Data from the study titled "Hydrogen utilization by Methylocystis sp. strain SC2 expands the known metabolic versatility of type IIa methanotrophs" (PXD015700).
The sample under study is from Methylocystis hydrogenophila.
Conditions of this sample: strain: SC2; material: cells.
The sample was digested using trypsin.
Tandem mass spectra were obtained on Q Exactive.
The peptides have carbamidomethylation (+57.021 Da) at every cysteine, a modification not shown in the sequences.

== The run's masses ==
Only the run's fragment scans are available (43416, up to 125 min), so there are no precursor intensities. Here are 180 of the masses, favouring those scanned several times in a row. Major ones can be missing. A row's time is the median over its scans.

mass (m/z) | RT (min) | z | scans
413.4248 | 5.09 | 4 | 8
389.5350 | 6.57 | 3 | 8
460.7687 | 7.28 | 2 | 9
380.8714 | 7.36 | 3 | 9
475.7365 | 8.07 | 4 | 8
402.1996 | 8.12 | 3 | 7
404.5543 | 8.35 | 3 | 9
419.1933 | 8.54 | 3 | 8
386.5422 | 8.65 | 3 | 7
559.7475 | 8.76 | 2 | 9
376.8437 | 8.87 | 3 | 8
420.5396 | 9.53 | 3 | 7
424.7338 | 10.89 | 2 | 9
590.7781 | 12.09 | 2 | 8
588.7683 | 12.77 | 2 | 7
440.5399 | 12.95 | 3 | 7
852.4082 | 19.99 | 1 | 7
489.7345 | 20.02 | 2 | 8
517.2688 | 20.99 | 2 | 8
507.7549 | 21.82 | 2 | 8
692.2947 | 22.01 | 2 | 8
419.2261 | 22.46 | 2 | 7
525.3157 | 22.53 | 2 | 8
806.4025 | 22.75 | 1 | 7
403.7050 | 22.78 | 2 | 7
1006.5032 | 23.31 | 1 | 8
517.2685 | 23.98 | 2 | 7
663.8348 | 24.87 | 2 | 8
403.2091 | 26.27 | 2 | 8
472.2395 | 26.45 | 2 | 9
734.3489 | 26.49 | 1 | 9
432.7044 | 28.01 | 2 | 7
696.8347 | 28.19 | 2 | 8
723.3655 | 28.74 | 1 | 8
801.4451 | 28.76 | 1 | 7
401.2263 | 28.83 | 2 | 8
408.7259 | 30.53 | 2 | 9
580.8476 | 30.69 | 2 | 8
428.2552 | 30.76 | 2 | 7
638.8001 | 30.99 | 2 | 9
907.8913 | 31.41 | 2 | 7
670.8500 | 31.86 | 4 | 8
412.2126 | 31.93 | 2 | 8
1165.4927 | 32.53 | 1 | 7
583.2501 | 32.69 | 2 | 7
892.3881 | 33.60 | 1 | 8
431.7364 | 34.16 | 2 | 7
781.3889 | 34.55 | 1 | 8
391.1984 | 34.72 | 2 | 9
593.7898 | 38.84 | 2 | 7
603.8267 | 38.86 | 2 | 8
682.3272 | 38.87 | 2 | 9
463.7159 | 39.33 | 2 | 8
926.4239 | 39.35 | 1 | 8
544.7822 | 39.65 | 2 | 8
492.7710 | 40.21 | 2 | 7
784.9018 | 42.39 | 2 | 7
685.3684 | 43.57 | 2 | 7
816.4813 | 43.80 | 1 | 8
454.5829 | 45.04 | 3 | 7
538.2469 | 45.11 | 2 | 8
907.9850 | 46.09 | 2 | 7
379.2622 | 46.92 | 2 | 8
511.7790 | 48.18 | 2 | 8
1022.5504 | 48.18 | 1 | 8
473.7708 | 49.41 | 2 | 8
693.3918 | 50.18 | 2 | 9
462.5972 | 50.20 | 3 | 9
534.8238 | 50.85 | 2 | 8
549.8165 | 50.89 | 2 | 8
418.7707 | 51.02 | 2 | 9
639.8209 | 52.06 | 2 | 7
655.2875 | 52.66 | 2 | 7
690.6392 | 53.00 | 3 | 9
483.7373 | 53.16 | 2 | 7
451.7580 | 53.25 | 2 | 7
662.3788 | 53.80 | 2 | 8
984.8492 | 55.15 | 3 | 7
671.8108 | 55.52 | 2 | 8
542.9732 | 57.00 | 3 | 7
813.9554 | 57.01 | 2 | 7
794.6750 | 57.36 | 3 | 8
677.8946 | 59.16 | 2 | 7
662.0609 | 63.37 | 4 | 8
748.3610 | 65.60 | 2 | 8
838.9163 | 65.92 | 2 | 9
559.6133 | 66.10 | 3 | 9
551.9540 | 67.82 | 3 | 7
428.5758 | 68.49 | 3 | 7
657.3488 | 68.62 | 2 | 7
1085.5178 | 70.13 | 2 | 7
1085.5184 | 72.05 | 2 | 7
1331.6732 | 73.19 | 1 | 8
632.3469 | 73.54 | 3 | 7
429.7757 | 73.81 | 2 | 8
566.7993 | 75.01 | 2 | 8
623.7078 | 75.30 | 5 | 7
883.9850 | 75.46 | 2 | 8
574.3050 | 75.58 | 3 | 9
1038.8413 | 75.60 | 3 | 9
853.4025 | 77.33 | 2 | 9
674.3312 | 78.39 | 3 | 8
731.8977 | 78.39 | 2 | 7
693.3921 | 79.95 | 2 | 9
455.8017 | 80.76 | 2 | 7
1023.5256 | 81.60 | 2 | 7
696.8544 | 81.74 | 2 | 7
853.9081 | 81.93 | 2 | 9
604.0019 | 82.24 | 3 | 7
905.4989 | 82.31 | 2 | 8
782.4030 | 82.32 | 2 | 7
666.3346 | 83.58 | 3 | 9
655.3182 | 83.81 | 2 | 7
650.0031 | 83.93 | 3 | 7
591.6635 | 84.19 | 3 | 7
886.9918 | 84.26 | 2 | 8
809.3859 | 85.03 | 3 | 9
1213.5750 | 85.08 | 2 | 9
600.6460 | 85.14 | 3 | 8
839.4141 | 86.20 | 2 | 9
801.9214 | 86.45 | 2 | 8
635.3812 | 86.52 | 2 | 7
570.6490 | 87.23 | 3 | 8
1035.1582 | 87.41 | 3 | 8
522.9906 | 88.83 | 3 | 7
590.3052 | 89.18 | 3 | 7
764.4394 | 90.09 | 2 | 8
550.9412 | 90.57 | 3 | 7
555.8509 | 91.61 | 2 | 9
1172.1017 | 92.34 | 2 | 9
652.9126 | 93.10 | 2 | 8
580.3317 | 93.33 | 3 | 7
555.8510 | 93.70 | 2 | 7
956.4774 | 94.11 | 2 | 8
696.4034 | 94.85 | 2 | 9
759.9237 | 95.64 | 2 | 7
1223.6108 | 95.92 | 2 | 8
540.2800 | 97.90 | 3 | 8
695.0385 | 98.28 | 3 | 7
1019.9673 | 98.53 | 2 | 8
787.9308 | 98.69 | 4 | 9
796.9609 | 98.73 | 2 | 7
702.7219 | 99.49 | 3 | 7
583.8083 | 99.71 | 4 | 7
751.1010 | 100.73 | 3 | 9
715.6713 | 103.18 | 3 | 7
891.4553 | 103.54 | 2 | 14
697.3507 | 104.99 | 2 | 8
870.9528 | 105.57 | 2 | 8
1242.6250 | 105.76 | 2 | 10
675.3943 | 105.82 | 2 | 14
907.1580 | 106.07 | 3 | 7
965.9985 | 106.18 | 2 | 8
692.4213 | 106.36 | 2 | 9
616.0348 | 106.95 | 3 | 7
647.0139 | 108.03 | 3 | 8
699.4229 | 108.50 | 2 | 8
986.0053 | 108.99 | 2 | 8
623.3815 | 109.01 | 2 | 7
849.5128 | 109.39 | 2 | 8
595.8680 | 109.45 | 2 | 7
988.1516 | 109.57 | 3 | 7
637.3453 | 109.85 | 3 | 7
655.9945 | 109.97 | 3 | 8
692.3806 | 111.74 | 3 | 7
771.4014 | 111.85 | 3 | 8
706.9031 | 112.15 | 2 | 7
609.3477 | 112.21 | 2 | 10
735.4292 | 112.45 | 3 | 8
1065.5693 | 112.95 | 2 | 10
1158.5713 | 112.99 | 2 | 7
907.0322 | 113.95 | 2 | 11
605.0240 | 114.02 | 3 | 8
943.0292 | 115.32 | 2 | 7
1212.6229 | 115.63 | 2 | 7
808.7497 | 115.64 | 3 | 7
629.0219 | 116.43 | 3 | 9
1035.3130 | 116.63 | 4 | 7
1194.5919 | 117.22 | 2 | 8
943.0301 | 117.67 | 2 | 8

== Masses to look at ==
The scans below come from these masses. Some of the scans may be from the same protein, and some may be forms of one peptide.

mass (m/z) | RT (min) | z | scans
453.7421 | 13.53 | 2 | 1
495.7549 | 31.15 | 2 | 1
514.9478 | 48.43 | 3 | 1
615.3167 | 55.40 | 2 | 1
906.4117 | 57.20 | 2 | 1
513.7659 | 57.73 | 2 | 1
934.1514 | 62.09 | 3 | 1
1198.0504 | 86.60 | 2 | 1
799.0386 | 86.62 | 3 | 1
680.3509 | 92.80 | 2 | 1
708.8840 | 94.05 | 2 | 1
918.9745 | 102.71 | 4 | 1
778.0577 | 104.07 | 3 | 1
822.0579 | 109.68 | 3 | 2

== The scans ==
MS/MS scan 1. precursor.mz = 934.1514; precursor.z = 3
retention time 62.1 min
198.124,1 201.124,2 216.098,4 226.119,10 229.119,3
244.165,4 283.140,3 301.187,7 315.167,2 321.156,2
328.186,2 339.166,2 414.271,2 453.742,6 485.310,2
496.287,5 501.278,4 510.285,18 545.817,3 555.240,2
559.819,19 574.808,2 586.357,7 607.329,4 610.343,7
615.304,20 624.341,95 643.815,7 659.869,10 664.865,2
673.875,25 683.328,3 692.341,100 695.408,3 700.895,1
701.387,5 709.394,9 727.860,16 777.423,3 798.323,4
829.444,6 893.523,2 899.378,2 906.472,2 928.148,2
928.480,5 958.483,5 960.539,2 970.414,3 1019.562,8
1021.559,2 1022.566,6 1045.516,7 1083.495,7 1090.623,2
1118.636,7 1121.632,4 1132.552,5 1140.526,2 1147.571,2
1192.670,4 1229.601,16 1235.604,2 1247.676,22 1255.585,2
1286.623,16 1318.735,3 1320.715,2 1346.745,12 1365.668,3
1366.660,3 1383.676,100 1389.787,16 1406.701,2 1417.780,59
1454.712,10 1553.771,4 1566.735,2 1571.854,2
Top candidate: PQGPARPTTLVEVAPGPSSEQDTALGPK
Chance of being right: 0.99
Alternatives: none in contention
Protein: TonB-dependent receptor (EHO51_18565, A0A3G8MAD8, Methylocystis rosea)
Identified fragments: a2 at 198.124, int(VE-CO) at 201.124, b2 at 226.119, int(VE) at 229.119, y2 at 244.165, b3 at 283.140, y3 at 301.187, int(VEV) at 328.186, int(PGPS) at 339.166, y4 at 414.271, b9²⁺ at 453.742, y5 at 485.310, b10-H2O²⁺ at 501.278, b10²⁺ at 510.285, int(PGPSSE) at 555.240, b11²⁺ at 559.819, y6 at 586.357, b6 at 607.329, y12²⁺ at 615.304, b12²⁺ at 624.341, y13²⁺ at 643.815, b13-H2O²⁺ at 664.865, b13²⁺ at 673.875, y14²⁺ at 692.341, y7 at 701.387, b14²⁺ at 709.394, y15²⁺ at 727.860, b16-H2O²⁺ at 777.423, y8 at 829.444, b9 at 906.472, precursor-H2O³⁺ at 928.148, precursor-NH3³⁺ at 928.480, y9 at 958.483, b10 at 1019.562, y10 at 1045.516, b11 at 1118.636, y11 at 1132.552, y12 at 1229.601, b12 at 1247.676, y13 at 1286.623, b13 at 1346.745, y14-H2O at 1365.668, y14-NH3 at 1366.660, y14 at 1383.676, a14 at 1389.787, b14 at 1417.780, y15 at 1454.712, y16 at 1553.771, b16 at 1571.854

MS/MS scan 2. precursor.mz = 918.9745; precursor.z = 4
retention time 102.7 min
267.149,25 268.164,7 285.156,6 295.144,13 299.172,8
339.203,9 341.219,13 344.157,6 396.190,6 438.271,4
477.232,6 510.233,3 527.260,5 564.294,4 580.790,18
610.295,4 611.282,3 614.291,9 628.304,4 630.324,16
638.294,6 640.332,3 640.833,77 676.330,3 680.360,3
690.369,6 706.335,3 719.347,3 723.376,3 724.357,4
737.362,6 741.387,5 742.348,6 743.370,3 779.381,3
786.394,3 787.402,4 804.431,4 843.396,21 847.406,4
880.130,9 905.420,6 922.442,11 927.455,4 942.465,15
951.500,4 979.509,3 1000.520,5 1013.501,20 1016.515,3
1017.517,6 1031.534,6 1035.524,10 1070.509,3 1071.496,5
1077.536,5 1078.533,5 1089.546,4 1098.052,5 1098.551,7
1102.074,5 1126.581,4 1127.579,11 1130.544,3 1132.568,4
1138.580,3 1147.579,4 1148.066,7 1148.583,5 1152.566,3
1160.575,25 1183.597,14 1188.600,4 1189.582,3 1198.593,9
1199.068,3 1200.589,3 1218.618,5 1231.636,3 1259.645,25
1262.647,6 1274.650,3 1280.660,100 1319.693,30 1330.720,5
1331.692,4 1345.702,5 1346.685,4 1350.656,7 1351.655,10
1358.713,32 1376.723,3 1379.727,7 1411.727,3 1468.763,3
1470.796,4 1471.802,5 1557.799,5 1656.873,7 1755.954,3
Top candidate: FFTGGQVNAIPFYRPGEALEVVPGLAVTQHSGEGK
Chance of being right: 0.99
Alternatives: none in contention
Protein: TonB-dependent receptor (EHO51_18565, A0A3G8MAD8, Methylocystis rosea)
Identified fragments: a2 at 267.149, int(PGL) at 268.164, int(GQV) at 285.156, b2 at 295.144, int(NAI) at 299.172, int(PGLA) at 339.203, int(GLAV) at 341.219, int(TGGQ) at 344.157, b3 at 396.190, int(PGLAV) at 438.271, y5 at 477.232, b5 at 510.233, int(PFYR) at 564.294, a6 at 610.295, y6 at 614.291, b6 at 638.294, y13²⁺ at 640.833, y14²⁺ at 690.369, b7-H2O at 719.347, b7 at 737.362, y7 at 742.348, y16²⁺ at 804.431, y8 at 843.396, y25³⁺ at 880.130, b9-NH3 at 905.420, b9 at 922.442, y9 at 942.465, y28³⁺ at 979.509, y10 at 1013.501, b10-H2O at 1017.517, b10 at 1035.524, b20-NH3²⁺ at 1089.546, b20²⁺ at 1098.052, b20²⁺ isotope at 1098.551, y11 at 1126.581, b11 at 1132.568, b21-H2O²⁺ at 1138.580, b21²⁺ at 1147.579, y12 at 1183.597, b22-NH3²⁺ at 1188.600, y13-H2O at 1262.647, y13 at 1280.660, y25²⁺ at 1319.693, y14 at 1379.727, y27²⁺ at 1411.727, y28²⁺ at 1468.763

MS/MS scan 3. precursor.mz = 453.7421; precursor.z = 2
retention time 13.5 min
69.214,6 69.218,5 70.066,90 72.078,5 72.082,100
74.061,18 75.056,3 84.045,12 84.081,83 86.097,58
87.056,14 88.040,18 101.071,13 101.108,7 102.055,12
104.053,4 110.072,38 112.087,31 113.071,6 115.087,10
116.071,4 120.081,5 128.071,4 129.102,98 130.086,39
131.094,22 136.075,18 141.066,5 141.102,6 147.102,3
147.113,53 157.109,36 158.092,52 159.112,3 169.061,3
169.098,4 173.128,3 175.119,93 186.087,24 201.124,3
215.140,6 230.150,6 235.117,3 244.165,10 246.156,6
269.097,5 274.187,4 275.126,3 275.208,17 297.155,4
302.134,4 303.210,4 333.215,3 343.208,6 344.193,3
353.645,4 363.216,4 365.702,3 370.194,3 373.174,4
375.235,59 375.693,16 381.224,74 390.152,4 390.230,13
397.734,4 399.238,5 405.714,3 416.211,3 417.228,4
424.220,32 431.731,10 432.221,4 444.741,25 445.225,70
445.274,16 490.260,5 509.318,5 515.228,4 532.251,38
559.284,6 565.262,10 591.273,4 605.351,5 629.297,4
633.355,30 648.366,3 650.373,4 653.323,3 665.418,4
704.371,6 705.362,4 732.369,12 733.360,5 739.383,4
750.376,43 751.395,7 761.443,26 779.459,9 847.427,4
Top candidate: RPYDTVR
Chance of being right: 0.99
Alternatives: none in contention
Protein: TonB-dependent receptor (EHO51_18565, A0A3G8MAD8, Methylocystis rosea)
Identified fragments: imm(P) at 70.066, imm(V) at 72.082, imm(T) at 74.061, imm(D) at 88.040, imm(R-NH3) at 112.087, imm(Y) at 136.075, y1-H2O at 157.109, y1-NH3 at 158.092, y1 at 175.119, y2 at 274.187, y3 at 375.235, y6²⁺ at 375.693, b3 at 417.228, precursor-H2O²⁺ at 444.741, precursor-NH3²⁺ at 445.225, y4 at 490.260, b4-NH3 at 515.228, b4 at 532.251, y5 at 653.323, a6 at 704.371, b6 at 732.369, y6-NH3 at 733.360, y6 at 750.376

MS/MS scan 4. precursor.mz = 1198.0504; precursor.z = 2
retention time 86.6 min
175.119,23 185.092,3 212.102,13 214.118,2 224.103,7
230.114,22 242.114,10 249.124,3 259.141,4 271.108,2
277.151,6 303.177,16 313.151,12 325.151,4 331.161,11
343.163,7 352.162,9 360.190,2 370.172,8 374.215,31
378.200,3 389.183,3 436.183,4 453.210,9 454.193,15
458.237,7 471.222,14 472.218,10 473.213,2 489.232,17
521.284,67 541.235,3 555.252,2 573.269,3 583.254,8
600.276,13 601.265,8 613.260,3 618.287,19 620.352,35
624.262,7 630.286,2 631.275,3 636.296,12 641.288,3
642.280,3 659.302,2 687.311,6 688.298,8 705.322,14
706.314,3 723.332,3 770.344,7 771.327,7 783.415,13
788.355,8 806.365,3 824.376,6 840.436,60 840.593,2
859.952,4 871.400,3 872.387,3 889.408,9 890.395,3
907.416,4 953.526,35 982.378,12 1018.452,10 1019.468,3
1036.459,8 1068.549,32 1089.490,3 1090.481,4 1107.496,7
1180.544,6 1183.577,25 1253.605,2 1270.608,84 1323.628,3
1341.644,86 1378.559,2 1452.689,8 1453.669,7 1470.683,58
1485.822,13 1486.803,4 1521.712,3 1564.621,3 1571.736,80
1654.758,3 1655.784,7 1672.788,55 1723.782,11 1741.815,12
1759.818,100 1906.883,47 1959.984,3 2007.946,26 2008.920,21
Top candidate: GTTQTFSTTEASDDLGYVFAQR
Chance of being right: 0.99
Alternatives: none in contention
Protein: TonB-dependent receptor (EHO51_18565, A0A3G8MAD8, Methylocystis rosea)
Identified fragments: y1 at 175.119, int(TQ-H2O) at 212.102, int(TQ) at 230.114, b3-H2O at 242.114, int(TF) at 249.124, y2 at 303.177, int(TTQ-H2O) at 313.151, int(TTQ) at 331.161, b4-H2O at 370.172, y3 at 374.215, b5-H2O at 471.222, b5 at 489.232, y4 at 521.284, b6-H2O at 618.287, y5 at 620.352, b6 at 636.296, b7-H2O at 705.322, b7 at 723.332, y6 at 783.415, b8-H2O at 806.365, b8 at 824.376, y7 at 840.436, y16-H2O²⁺ at 871.400, b9-H2O at 907.416, y8 at 953.526, b10-H2O at 1036.459, y9 at 1068.549, b11-H2O at 1107.496, y10 at 1183.577, y11 at 1270.608, y12-H2O at 1323.628, y12 at 1341.644, y13-H2O at 1452.689, y13-NH3 at 1453.669, y13 at 1470.683, y14 at 1571.736, y15-H2O at 1654.758, y15 at 1672.788, y16-H2O at 1741.815, y16 at 1759.818, y17 at 1906.883, y18 at 2007.946

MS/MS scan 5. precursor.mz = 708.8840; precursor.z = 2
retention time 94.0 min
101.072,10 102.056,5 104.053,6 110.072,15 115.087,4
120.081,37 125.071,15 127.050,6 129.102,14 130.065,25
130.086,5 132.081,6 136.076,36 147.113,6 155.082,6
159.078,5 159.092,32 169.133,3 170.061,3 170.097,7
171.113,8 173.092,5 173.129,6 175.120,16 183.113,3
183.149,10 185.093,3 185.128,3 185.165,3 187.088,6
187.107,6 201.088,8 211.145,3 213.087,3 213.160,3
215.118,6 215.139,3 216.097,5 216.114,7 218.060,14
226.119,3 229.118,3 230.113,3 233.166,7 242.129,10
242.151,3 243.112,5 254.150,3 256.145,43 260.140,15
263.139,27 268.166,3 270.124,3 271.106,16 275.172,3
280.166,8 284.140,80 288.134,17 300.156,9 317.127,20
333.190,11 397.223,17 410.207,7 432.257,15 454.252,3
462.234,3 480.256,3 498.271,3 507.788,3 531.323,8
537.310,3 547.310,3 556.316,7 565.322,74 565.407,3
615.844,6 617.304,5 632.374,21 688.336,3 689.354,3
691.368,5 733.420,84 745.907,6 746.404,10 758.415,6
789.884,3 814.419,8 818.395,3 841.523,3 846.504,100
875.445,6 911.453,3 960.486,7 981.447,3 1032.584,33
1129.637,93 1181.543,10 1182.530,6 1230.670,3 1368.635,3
Top candidate: WTPWLTTVVGTR
Chance of being right: 0.99
Alternatives: none in contention
Protein: TonB-dependent receptor (EHO51_18565, A0A3G8MAD8, Methylocystis rosea)
Identified fragments: int(GT) at 159.078, imm(W) at 159.092, y1 at 175.120, int(LT) at 215.139, int(PW-CO) at 256.145, a2 at 260.140, b2-H2O at 270.124, int(PW) at 284.140, b2 at 288.134, y3 at 333.190, int(PWL) at 397.223, y4 at 432.257, int(TPWL) at 498.271, y9-H2O²⁺ at 507.788, y5 at 531.323, y10-H2O²⁺ at 556.316, y10²⁺ at 565.322, y11²⁺ at 615.844, y6 at 632.374, y7 at 733.420, y8 at 846.504, y9 at 1032.584, y10 at 1129.637, y11 at 1230.670

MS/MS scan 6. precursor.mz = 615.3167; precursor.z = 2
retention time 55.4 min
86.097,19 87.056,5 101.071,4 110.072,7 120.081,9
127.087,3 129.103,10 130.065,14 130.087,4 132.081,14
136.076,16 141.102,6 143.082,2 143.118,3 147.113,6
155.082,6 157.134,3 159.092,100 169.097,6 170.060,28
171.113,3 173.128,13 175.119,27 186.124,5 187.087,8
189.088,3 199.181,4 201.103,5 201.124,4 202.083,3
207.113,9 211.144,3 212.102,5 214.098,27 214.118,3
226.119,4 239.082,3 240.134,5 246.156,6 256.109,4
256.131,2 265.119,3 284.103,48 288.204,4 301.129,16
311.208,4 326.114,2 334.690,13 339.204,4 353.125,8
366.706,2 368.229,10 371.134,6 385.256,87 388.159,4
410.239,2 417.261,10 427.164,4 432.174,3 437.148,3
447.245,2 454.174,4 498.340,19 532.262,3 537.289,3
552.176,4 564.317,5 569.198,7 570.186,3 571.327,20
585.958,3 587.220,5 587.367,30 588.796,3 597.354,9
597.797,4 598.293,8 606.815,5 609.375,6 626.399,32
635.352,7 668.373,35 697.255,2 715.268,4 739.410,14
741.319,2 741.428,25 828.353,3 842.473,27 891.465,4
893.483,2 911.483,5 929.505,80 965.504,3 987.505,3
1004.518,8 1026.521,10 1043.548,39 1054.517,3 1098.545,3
Top candidate: WNSTDQIPLR
Chance of being right: 0.99
Alternatives: none in contention
Protein: TonB-dependent receptor (EHO51_18565, A0A3G8MAD8, Methylocystis rosea)
Identified fragments: imm(L/I) at 86.097, imm(N) at 87.056, imm(Q) at 101.071, imm(W) at 159.092, y1 at 175.119, int(ST) at 189.088, int(NS) at 202.083, int(IP) at 211.144, b2-NH3 at 284.103, y2 at 288.204, b2 at 301.129, int(QIP) at 339.204, y3-NH3 at 368.229, b3-NH3 at 371.134, y3 at 385.256, b3 at 388.159, int(STDQ) at 432.174, y4 at 498.340, y5-NH3 at 609.375, y5 at 626.399, b6-NH3 at 715.268, y6 at 741.428, b7-NH3 at 828.353, y7 at 842.473, y8 at 929.505, y9-NH3 at 1026.521, y9 at 1043.548

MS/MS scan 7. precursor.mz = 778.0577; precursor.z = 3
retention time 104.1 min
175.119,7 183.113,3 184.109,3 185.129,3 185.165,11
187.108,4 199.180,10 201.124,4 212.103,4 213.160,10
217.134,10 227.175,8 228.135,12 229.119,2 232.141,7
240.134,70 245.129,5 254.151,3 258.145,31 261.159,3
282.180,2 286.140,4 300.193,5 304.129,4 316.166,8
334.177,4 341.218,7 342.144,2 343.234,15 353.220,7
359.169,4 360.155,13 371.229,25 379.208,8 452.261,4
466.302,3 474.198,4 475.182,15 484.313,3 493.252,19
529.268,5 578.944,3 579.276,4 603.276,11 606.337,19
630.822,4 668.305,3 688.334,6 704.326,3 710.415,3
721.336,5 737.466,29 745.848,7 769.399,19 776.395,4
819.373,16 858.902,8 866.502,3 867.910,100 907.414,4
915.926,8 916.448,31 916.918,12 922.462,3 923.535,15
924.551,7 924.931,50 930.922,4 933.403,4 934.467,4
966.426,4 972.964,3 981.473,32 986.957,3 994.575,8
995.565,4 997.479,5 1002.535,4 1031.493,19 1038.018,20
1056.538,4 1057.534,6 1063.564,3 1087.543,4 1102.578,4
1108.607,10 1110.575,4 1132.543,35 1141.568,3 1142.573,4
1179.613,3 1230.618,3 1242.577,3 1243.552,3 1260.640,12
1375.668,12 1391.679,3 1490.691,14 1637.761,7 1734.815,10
Top candidate: ASVIINPFDDKTDFYLNFGR
Chance of being right: 0.75
Alternatives: ASVILNPFDDKTDFYLNFGR, 0.20
Mass alone cannot separate the I and L versions.
Protein: TonB-dependent receptor (EHO51_18565, A0A3G8MAD8, Methylocystis rosea)
Identified fragments for the leading candidate: y1 at 175.119, int(NP-CO) at 184.109, int(VI-CO) at 185.165, int(SV) at 187.108, int(II-CO) at 199.180, int(NP) at 212.103, int(VI) at 213.160, int(PF-CO) at 217.134, int(II) at 227.175, int(IN) at 228.135, y2 at 232.141, b3-H2O at 240.134, int(PF) at 245.129, b3 at 258.145, int(SVI-H2O) at 282.180, int(SVI) at 300.193, int(IIN) at 341.218, a4 at 343.234, b4-H2O at 353.220, int(NPF) at 359.169, int(PFD) at 360.155, b4 at 371.229, y3 at 379.208, b5-H2O at 466.302, int(NPFD) at 474.198, int(PFDD) at 475.182, b5 at 484.313, y4 at 493.252, int(PFDDK) at 603.276, y5 at 606.337, y10²⁺ at 630.822, y11²⁺ at 688.334, int(PFDDKT) at 704.326, y12²⁺ at 745.848, y6 at 769.399, y14-H2O²⁺ at 858.902, y14²⁺ at 867.910, y15-H2O²⁺ at 915.926, y15²⁺ at 924.931, y16-NH3²⁺ at 972.964, y16²⁺ at 981.473, y8 at 1031.493, y17²⁺ at 1038.018, y18²⁺ at 1087.543, y9 at 1132.543, y10 at 1260.640, y11 at 1375.668, y12 at 1490.691, y13 at 1637.761, y14 at 1734.815

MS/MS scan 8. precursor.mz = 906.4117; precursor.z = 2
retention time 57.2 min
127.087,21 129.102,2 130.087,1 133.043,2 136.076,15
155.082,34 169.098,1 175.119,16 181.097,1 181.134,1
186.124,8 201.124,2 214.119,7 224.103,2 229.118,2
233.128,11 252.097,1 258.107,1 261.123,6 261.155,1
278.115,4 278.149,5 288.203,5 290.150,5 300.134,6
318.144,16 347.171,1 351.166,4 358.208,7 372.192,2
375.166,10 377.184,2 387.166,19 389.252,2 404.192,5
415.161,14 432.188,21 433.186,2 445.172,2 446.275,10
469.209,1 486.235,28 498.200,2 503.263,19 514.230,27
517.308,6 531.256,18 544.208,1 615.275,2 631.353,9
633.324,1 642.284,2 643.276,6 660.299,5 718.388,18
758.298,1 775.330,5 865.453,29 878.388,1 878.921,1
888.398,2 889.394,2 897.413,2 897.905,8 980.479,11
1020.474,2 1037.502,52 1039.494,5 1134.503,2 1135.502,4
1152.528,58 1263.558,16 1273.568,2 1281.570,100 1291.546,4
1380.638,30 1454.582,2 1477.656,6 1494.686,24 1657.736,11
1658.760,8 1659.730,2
Top candidate: GPYNVEDGDFSNAGTIR
Chance of being right: 0.95
Alternatives: none in contention
Protein: TonB-dependent receptor (EHO51_18565, A0A3G8MAD8, Methylocystis rosea)
Identified fragments: a2 at 127.087, imm(Y) at 136.076, b2 at 155.082, y1 at 175.119, int(NV-CO) at 186.124, int(VE-CO) at 201.124, int(NV) at 214.119, int(VE) at 229.118, int(PY-CO) at 233.128, int(PY) at 261.123, int(YN) at 278.115, y2 at 288.203, a3 at 290.150, b3-H2O at 300.134, b3 at 318.144, int(PYN) at 375.166, int(YNV) at 377.184, y3 at 389.252, a4 at 404.192, b4-NH3 at 415.161, b4 at 432.188, y4 at 446.275, a5 at 503.263, b5-NH3 at 514.230, y5 at 517.308, b5 at 531.256, y6 at 631.353, b6-H2O at 642.284, b6-NH3 at 643.276, b6 at 660.299, y7 at 718.388, b7-NH3 at 758.298, b7 at 775.330, y8 at 865.453, precursor-H2O²⁺ at 897.413, precursor-NH3²⁺ at 897.905, y9 at 980.479, y10-NH3 at 1020.474, y10 at 1037.502, y11-NH3 at 1135.502, y11 at 1152.528, y12-H2O at 1263.558, y12 at 1281.570, y13 at 1380.638, y14-NH3 at 1477.656, y14 at 1494.686, y15 at 1657.736

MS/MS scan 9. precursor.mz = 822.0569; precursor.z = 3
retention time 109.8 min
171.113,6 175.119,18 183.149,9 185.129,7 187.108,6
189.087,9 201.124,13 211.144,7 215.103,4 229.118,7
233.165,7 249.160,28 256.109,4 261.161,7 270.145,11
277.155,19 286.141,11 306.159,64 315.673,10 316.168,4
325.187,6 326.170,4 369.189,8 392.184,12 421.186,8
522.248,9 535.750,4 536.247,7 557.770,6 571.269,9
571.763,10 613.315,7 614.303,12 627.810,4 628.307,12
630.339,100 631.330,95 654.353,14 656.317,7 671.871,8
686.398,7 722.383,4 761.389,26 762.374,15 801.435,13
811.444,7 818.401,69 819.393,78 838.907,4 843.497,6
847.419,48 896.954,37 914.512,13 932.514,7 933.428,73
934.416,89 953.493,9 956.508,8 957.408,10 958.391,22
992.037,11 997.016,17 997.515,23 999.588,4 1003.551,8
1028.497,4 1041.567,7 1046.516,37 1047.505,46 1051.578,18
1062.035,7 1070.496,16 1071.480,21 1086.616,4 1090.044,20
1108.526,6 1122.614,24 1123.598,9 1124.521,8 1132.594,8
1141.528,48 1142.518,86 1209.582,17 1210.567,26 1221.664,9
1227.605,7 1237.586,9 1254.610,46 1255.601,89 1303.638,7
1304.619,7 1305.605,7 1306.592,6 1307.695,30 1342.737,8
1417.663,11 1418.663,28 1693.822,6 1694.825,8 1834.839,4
Top candidate: GFDLDHGTDLALYLDGMPINMR
Chance of being right: 0.99
Alternatives: none in contention
Protein: TonB-dependent receptor (EHO51_18565, A0A3G8MAD8, Methylocystis rosea)
Identified fragments: y1 at 175.119, int(LDG) at 286.141, y2 at 306.159, y5²⁺ at 315.673, int(PIN) at 325.187, int(YLD) at 392.184, b10²⁺ at 536.247, b11²⁺ at 571.763, y5-NH3 at 613.315, b12²⁺ at 628.307, y5 at 630.339, y6 at 761.389, y7 at 818.401, y8 at 933.428, b9 at 958.391, y9-H2O at 1028.497, y9 at 1046.516, b10 at 1071.480, b11-H2O at 1124.521, b11 at 1142.518, y10 at 1209.582, a12 at 1227.605, b12-H2O at 1237.586, b12 at 1255.601, b13 at 1418.663, b17 at 1834.839

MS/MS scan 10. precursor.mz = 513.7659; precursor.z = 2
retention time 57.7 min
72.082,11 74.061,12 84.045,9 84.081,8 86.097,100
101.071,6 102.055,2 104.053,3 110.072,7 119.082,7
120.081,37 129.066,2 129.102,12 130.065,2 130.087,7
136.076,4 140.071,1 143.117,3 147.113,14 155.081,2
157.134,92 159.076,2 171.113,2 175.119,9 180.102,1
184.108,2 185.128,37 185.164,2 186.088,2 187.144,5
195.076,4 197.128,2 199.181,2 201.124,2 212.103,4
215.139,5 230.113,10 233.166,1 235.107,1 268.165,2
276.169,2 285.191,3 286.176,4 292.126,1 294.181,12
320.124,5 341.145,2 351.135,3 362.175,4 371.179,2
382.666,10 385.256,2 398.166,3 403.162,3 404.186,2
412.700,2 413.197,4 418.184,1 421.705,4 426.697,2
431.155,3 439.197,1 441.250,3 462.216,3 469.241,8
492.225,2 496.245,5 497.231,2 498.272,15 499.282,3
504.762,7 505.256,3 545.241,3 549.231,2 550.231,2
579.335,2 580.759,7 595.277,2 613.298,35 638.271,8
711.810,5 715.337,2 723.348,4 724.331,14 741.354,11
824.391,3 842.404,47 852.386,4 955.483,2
Top candidate: ALTQDGFFK
Chance of being right: 0.99
Alternatives: none in contention
Protein: TonB-dependent receptor (EHO51_18565, A0A3G8MAD8, Methylocystis rosea)
Identified fragments: imm(T) at 74.061, imm(Q-NH3) at 84.045, imm(K-NH3) at 84.081, imm(L/I) at 86.097, imm(Q) at 101.071, imm(F) at 120.081, y1-H2O at 129.102, y1-NH3 at 130.087, y1 at 147.113, a2 at 157.134, b2 at 185.128, int(LT-CO) at 187.144, int(LT-H2O) at 197.128, int(TQ-H2O) at 212.103, int(LT) at 215.139, int(TQ) at 230.113, b3-H2O at 268.165, y2-H2O at 276.169, b3 at 286.176, y2 at 294.181, int(DGF) at 320.124, y6-H2O²⁺ at 362.175, y6²⁺ at 371.179, y7-H2O²⁺ at 412.700, y7-NH3²⁺ at 413.197, y7²⁺ at 421.705, y3 at 441.250, y8-H2O²⁺ at 469.241, y4 at 498.272, precursor-H2O²⁺ at 504.762, precursor-NH3²⁺ at 505.256, y5 at 613.298, b7-H2O at 715.337, y6-H2O at 723.348, y6-NH3 at 724.331, y6 at 741.354, y7-H2O at 824.391, y7 at 842.404, y8 at 955.483

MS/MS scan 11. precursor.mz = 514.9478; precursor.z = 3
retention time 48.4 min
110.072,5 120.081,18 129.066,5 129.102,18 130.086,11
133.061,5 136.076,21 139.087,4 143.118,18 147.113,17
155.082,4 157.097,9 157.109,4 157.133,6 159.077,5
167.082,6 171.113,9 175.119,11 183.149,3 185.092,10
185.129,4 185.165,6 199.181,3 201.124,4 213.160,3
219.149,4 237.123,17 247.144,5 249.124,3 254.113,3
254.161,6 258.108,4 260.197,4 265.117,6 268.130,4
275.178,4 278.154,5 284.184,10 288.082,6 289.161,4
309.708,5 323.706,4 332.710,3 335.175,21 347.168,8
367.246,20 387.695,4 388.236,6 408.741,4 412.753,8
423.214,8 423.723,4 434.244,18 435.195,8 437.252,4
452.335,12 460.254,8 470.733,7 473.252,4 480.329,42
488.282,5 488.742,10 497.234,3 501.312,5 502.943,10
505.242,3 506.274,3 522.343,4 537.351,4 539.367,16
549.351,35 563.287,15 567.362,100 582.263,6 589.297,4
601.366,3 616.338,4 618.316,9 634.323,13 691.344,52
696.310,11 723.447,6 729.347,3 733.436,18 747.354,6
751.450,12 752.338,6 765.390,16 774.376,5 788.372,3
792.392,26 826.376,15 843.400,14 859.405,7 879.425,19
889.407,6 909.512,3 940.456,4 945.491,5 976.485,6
Top candidate: RPLLSPSTGAEVGMK
Chance of being right: 0.99
Alternatives: none in contention
Protein: TonB-dependent receptor (EHO51_18565, A0A3G8MAD8, Methylocystis rosea)
Identified fragments: int(GA) at 129.066, y1-H2O at 129.102, y1-NH3 at 130.086, y1 at 147.113, int(VG) at 157.097, int(TG) at 159.077, int(SP-H2O) at 167.082, b3-H2O²⁺ at 175.119, int(SP) at 185.092, int(LS) at 201.124, b2 at 254.161, int(GAE) at 258.108, b5-H2O²⁺ at 275.178, y2 at 278.154, b5²⁺ at 284.184, b6-H2O²⁺ at 323.706, b6²⁺ at 332.710, y3 at 335.175, b3 at 367.246, y8-H2O²⁺ at 387.695, y4 at 434.244, a4 at 452.335, b4 at 480.329, y10²⁺ at 488.742, a5 at 539.367, b5-H2O at 549.351, y5 at 563.287, b5 at 567.362, y6 at 634.323, y7 at 691.344, a7 at 723.447, b7-H2O at 733.436, b7 at 751.450, y8-H2O at 774.376, y8 at 792.392, y9 at 879.425, b9 at 909.512, y10 at 976.485

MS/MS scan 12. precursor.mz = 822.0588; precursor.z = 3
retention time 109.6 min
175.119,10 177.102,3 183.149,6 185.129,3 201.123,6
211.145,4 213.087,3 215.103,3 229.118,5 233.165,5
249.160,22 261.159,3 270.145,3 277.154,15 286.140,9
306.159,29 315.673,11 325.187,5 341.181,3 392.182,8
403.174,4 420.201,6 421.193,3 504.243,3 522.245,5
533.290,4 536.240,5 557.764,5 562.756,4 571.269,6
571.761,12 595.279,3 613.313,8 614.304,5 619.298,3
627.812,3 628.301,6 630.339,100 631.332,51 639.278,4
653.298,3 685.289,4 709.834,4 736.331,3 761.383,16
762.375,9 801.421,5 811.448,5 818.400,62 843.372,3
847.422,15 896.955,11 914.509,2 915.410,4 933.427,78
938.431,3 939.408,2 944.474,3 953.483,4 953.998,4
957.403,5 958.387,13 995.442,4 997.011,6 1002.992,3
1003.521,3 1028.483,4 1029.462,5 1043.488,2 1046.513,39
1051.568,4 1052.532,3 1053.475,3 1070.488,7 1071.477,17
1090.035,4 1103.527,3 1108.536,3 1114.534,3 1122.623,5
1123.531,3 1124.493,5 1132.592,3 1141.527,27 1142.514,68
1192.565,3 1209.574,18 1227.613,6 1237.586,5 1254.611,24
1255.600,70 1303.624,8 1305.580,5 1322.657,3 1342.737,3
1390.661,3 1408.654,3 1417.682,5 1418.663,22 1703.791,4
The same precursor as scan 9 and at about the same time. The peaks in common include scan 9's y2, y5, y5²⁺, y6, y7, y8, y9 and y10.
Top candidate: GFDLDHGTDLALYLDGMPINMR
Chance of being right: 0.99
Alternatives: none in contention
Protein: TonB-dependent receptor (EHO51_18565, A0A3G8MAD8, Methylocystis rosea)
Identified fragments: y1 at 175.119, a2 at 177.102, int(PI-CO) at 183.149, int(LA) at 185.129, int(DL-CO) at 201.123, int(PI) at 211.145, int(DL) at 229.118, int(LY-CO) at 249.160, int(LY) at 277.154, int(LDG) at 286.140, y2 at 306.159, y5²⁺ at 315.673, int(PIN) at 325.187, int(YLD) at 392.182, y3-NH3 at 403.174, y3 at 420.201, y4 at 533.290, b10²⁺ at 536.240, b11-H2O²⁺ at 562.756, b11²⁺ at 571.761, y5-NH3 at 613.313, b12-H2O²⁺ at 619.298, b12²⁺ at 628.301, y5 at 630.339, b6 at 685.289, b13²⁺ at 709.834, y6 at 761.383, y7 at 818.400, b8 at 843.372, y8-H2O at 915.410, y8 at 933.427, b9 at 958.387, y9 at 1046.513, b10-H2O at 1053.475, b10 at 1071.477, b11-H2O at 1124.493, b11 at 1142.514, y10 at 1209.574, b12-H2O at 1237.586, b12 at 1255.600, y11 at 1322.657, a13 at 1390.661, b13 at 1418.663, b16 at 1703.791

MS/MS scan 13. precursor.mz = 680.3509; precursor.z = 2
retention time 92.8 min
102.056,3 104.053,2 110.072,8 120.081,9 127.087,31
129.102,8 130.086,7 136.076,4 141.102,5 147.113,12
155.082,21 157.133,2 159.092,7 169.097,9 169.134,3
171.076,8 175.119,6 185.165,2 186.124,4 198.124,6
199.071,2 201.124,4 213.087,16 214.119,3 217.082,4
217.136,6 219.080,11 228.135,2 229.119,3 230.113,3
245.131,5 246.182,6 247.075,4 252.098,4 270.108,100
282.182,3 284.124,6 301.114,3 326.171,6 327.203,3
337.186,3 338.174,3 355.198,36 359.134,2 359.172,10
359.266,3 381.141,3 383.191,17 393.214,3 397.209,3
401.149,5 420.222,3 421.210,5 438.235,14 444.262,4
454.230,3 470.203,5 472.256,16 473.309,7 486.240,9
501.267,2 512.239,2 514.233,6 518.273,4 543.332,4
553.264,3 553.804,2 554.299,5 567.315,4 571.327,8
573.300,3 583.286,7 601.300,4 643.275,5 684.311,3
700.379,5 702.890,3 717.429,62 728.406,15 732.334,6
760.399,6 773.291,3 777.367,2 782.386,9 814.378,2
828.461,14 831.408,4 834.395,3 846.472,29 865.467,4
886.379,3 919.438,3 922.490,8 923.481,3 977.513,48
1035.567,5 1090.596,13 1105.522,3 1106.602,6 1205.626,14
Top candidate: GPDLMEPFNLVK
Chance of being right: 0.99
Alternatives: none in contention
Protein: TonB-dependent receptor (EHO51_18565, A0A3G8MAD8, Methylocystis rosea)
Identified fragments: imm(E) at 102.056, imm(M) at 104.053, imm(F) at 120.081, a2 at 127.087, y1-H2O at 129.102, y1-NH3 at 130.086, y1 at 147.113, b2 at 155.082, int(DL-CO) at 201.124, int(PD) at 213.087, int(LM-CO) at 217.136, int(NL) at 228.135, int(DL) at 229.119, int(LM) at 245.131, y2 at 246.182, b3-H2O at 252.098, b3 at 270.108, int(PDL) at 326.171, int(NLV) at 327.203, a4 at 355.198, int(PFN) at 359.172, y3 at 359.266, b4 at 383.191, int(PFNL) at 472.256, y4 at 473.309, a5 at 486.240, b5 at 514.233, int(PFNLV) at 571.327, b6 at 643.275, y6 at 717.429, y7-H2O at 828.461, y7 at 846.472, y8 at 977.513, y9 at 1090.596, y10 at 1205.626

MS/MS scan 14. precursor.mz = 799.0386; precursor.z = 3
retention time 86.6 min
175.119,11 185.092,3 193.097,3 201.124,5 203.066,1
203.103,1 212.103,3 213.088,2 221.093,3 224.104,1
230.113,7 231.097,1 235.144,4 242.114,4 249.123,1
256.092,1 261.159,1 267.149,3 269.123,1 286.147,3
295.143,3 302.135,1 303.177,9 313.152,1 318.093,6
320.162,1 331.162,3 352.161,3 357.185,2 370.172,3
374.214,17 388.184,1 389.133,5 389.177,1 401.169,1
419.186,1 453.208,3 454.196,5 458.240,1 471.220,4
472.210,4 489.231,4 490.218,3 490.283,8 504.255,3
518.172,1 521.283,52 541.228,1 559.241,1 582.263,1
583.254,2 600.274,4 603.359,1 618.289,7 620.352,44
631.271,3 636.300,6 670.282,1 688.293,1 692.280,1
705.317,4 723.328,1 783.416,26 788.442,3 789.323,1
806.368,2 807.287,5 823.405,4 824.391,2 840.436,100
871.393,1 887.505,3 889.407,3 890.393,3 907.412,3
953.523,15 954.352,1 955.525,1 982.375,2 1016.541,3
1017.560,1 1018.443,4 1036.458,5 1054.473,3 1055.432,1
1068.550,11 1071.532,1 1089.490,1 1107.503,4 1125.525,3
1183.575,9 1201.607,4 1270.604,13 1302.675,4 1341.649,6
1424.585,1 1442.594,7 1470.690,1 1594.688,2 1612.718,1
Same neutral mass as scan 4, in a different charge state and at about the same time. Shared peaks include that scan's y6, y7, y8, y9, y10, y11, y12 and y13.
Top candidate: GTTQTFSTTEASDDLGYVFAQR
Chance of being right: 0.99
Alternatives: none in contention
Protein: TonB-dependent receptor (EHO51_18565, A0A3G8MAD8, Methylocystis rosea)
Identified fragments: y1 at 175.119, int(TT-H2O) at 185.092, int(GY-CO) at 193.097, int(SD) at 203.066, int(TT) at 203.103, int(TQ-H2O) at 212.103, int(TE-H2O) at 213.088, int(GY) at 221.093, int(TQ) at 230.113, int(TE) at 231.097, b3-H2O at 242.114, int(TF) at 249.123, int(TEA) at 302.135, y2 at 303.177, int(TTQ-H2O) at 313.152, int(SDD) at 318.093, int(GYV) at 320.162, int(TTQ) at 331.162, y3-NH3 at 357.185, b4-H2O at 370.172, y3 at 374.214, b4 at 388.184, int(ASDD) at 389.133, int(DDLG) at 401.169, b5-H2O at 471.220, b5 at 489.231, y4-NH3 at 504.255, y4 at 521.283, b6-H2O at 618.289, y5 at 620.352, b6 at 636.300, b7-H2O at 705.317, b7 at 723.328, y6 at 783.416, b8-H2O at 806.368, y7-NH3 at 823.405, y7 at 840.436, b9-H2O at 907.412, y8 at 953.523, b10-H2O at 1036.458, b10 at 1054.473, y9 at 1068.550, b11-H2O at 1107.503, y10 at 1183.575, y11 at 1270.604, y12 at 1341.649, b14-H2O at 1424.585, b14 at 1442.594, y13 at 1470.690, b16-H2O at 1594.688

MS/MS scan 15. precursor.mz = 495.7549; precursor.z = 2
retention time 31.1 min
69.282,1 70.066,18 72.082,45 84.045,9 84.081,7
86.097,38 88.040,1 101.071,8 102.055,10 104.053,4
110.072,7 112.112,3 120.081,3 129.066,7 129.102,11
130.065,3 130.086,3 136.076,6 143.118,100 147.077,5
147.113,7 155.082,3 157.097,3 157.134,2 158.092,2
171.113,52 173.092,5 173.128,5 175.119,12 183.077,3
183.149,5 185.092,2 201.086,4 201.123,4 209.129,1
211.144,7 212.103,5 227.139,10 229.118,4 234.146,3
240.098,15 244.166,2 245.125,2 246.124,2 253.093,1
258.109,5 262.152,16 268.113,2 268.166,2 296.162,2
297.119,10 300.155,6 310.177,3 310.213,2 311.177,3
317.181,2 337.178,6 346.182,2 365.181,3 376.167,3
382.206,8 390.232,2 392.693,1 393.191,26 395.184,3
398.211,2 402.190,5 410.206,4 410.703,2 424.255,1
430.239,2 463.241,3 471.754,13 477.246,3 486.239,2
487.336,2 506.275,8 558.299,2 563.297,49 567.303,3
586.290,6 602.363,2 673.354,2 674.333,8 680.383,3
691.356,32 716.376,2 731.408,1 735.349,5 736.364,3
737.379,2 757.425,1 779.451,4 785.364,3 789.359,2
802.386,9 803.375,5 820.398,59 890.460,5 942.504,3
Top candidate: AVEQGLMSR
Chance of being right: 0.99
Alternatives: none in contention
Protein: TonB-dependent receptor (EHO51_18565, A0A3G8MAD8, Methylocystis rosea)
Identified fragments: imm(V) at 72.082, imm(E-H2O) at 84.045, imm(L/I) at 86.097, imm(Q) at 101.071, imm(E) at 102.055, imm(M) at 104.053, a2 at 143.118, y1-NH3 at 158.092, b2 at 171.113, y1 at 175.119, int(VE-CO) at 201.123, int(VE) at 229.118, int(EQ-H2O) at 240.098, y2-NH3 at 245.125, int(EQ) at 258.109, y2 at 262.152, b3 at 300.155, y6-H2O²⁺ at 337.178, y6²⁺ at 346.182, y3-NH3 at 376.167, y3 at 393.191, y7-NH3²⁺ at 402.190, b4-H2O at 410.206, y7²⁺ at 410.703, y4 at 506.275, y5 at 563.297, y6-NH3 at 674.333, y6 at 691.356, y7-H2O at 802.386, y7-NH3 at 803.375, y7 at 820.398

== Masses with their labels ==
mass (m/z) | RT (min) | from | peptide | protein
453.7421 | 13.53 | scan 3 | RPYDTVR | TonB-dependent receptor (A0A3G8MAD8)
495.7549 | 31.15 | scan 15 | AVEQGLMSR | TonB-dependent receptor (A0A3G8MAD8)
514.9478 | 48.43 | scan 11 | RPLLSPSTGAEVGMK | TonB-dependent receptor (A0A3G8MAD8)
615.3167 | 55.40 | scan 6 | WNSTDQIPLR | TonB-dependent receptor (A0A3G8MAD8)
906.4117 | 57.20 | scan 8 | GPYNVEDGDFSNAGTIR | TonB-dependent receptor (A0A3G8MAD8)
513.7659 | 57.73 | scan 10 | ALTQDGFFK | TonB-dependent receptor (A0A3G8MAD8)
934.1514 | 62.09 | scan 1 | PQGPARPTTLVEVAPGPSSEQDTALGPK | TonB-dependent receptor (A0A3G8MAD8)
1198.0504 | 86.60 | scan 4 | GTTQTFSTTEASDDLGYVFAQR | TonB-dependent receptor (A0A3G8MAD8)
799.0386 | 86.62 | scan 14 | GTTQTFSTTEASDDLGYVFAQR | TonB-dependent receptor (A0A3G8MAD8)
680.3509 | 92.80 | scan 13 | GPDLMEPFNLVK | TonB-dependent receptor (A0A3G8MAD8)
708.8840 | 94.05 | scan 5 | WTPWLTTVVGTR | TonB-dependent receptor (A0A3G8MAD8)
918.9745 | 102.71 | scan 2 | FFTGGQVNAIPFYRPGEALEVVPGLAVTQHSGEGK | TonB-dependent receptor (A0A3G8MAD8)
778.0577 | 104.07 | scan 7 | ASVIINPFDDKTDFYLNFGR (I or L uncertain) | TonB-dependent receptor (A0A3G8MAD8)
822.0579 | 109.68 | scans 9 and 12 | GFDLDHGTDLALYLDGMPINMR | TonB-dependent receptor (A0A3G8MAD8)

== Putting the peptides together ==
- Scans 1, 2, 3, 4, 5, 6, 7, 8, 9, 10, 11, 12, 13, 14 and 15: 13 peptides of TonB-dependent receptor (EHO51_18565, A0A3G8MAD8, Methylocystis rosea). These scans cover residues 52-79, 96-130, 138-159, 186-202, 287-305, 415-421, 440-451, 503-522, 531-567, 701-709 and 808-819 of its 822 residues.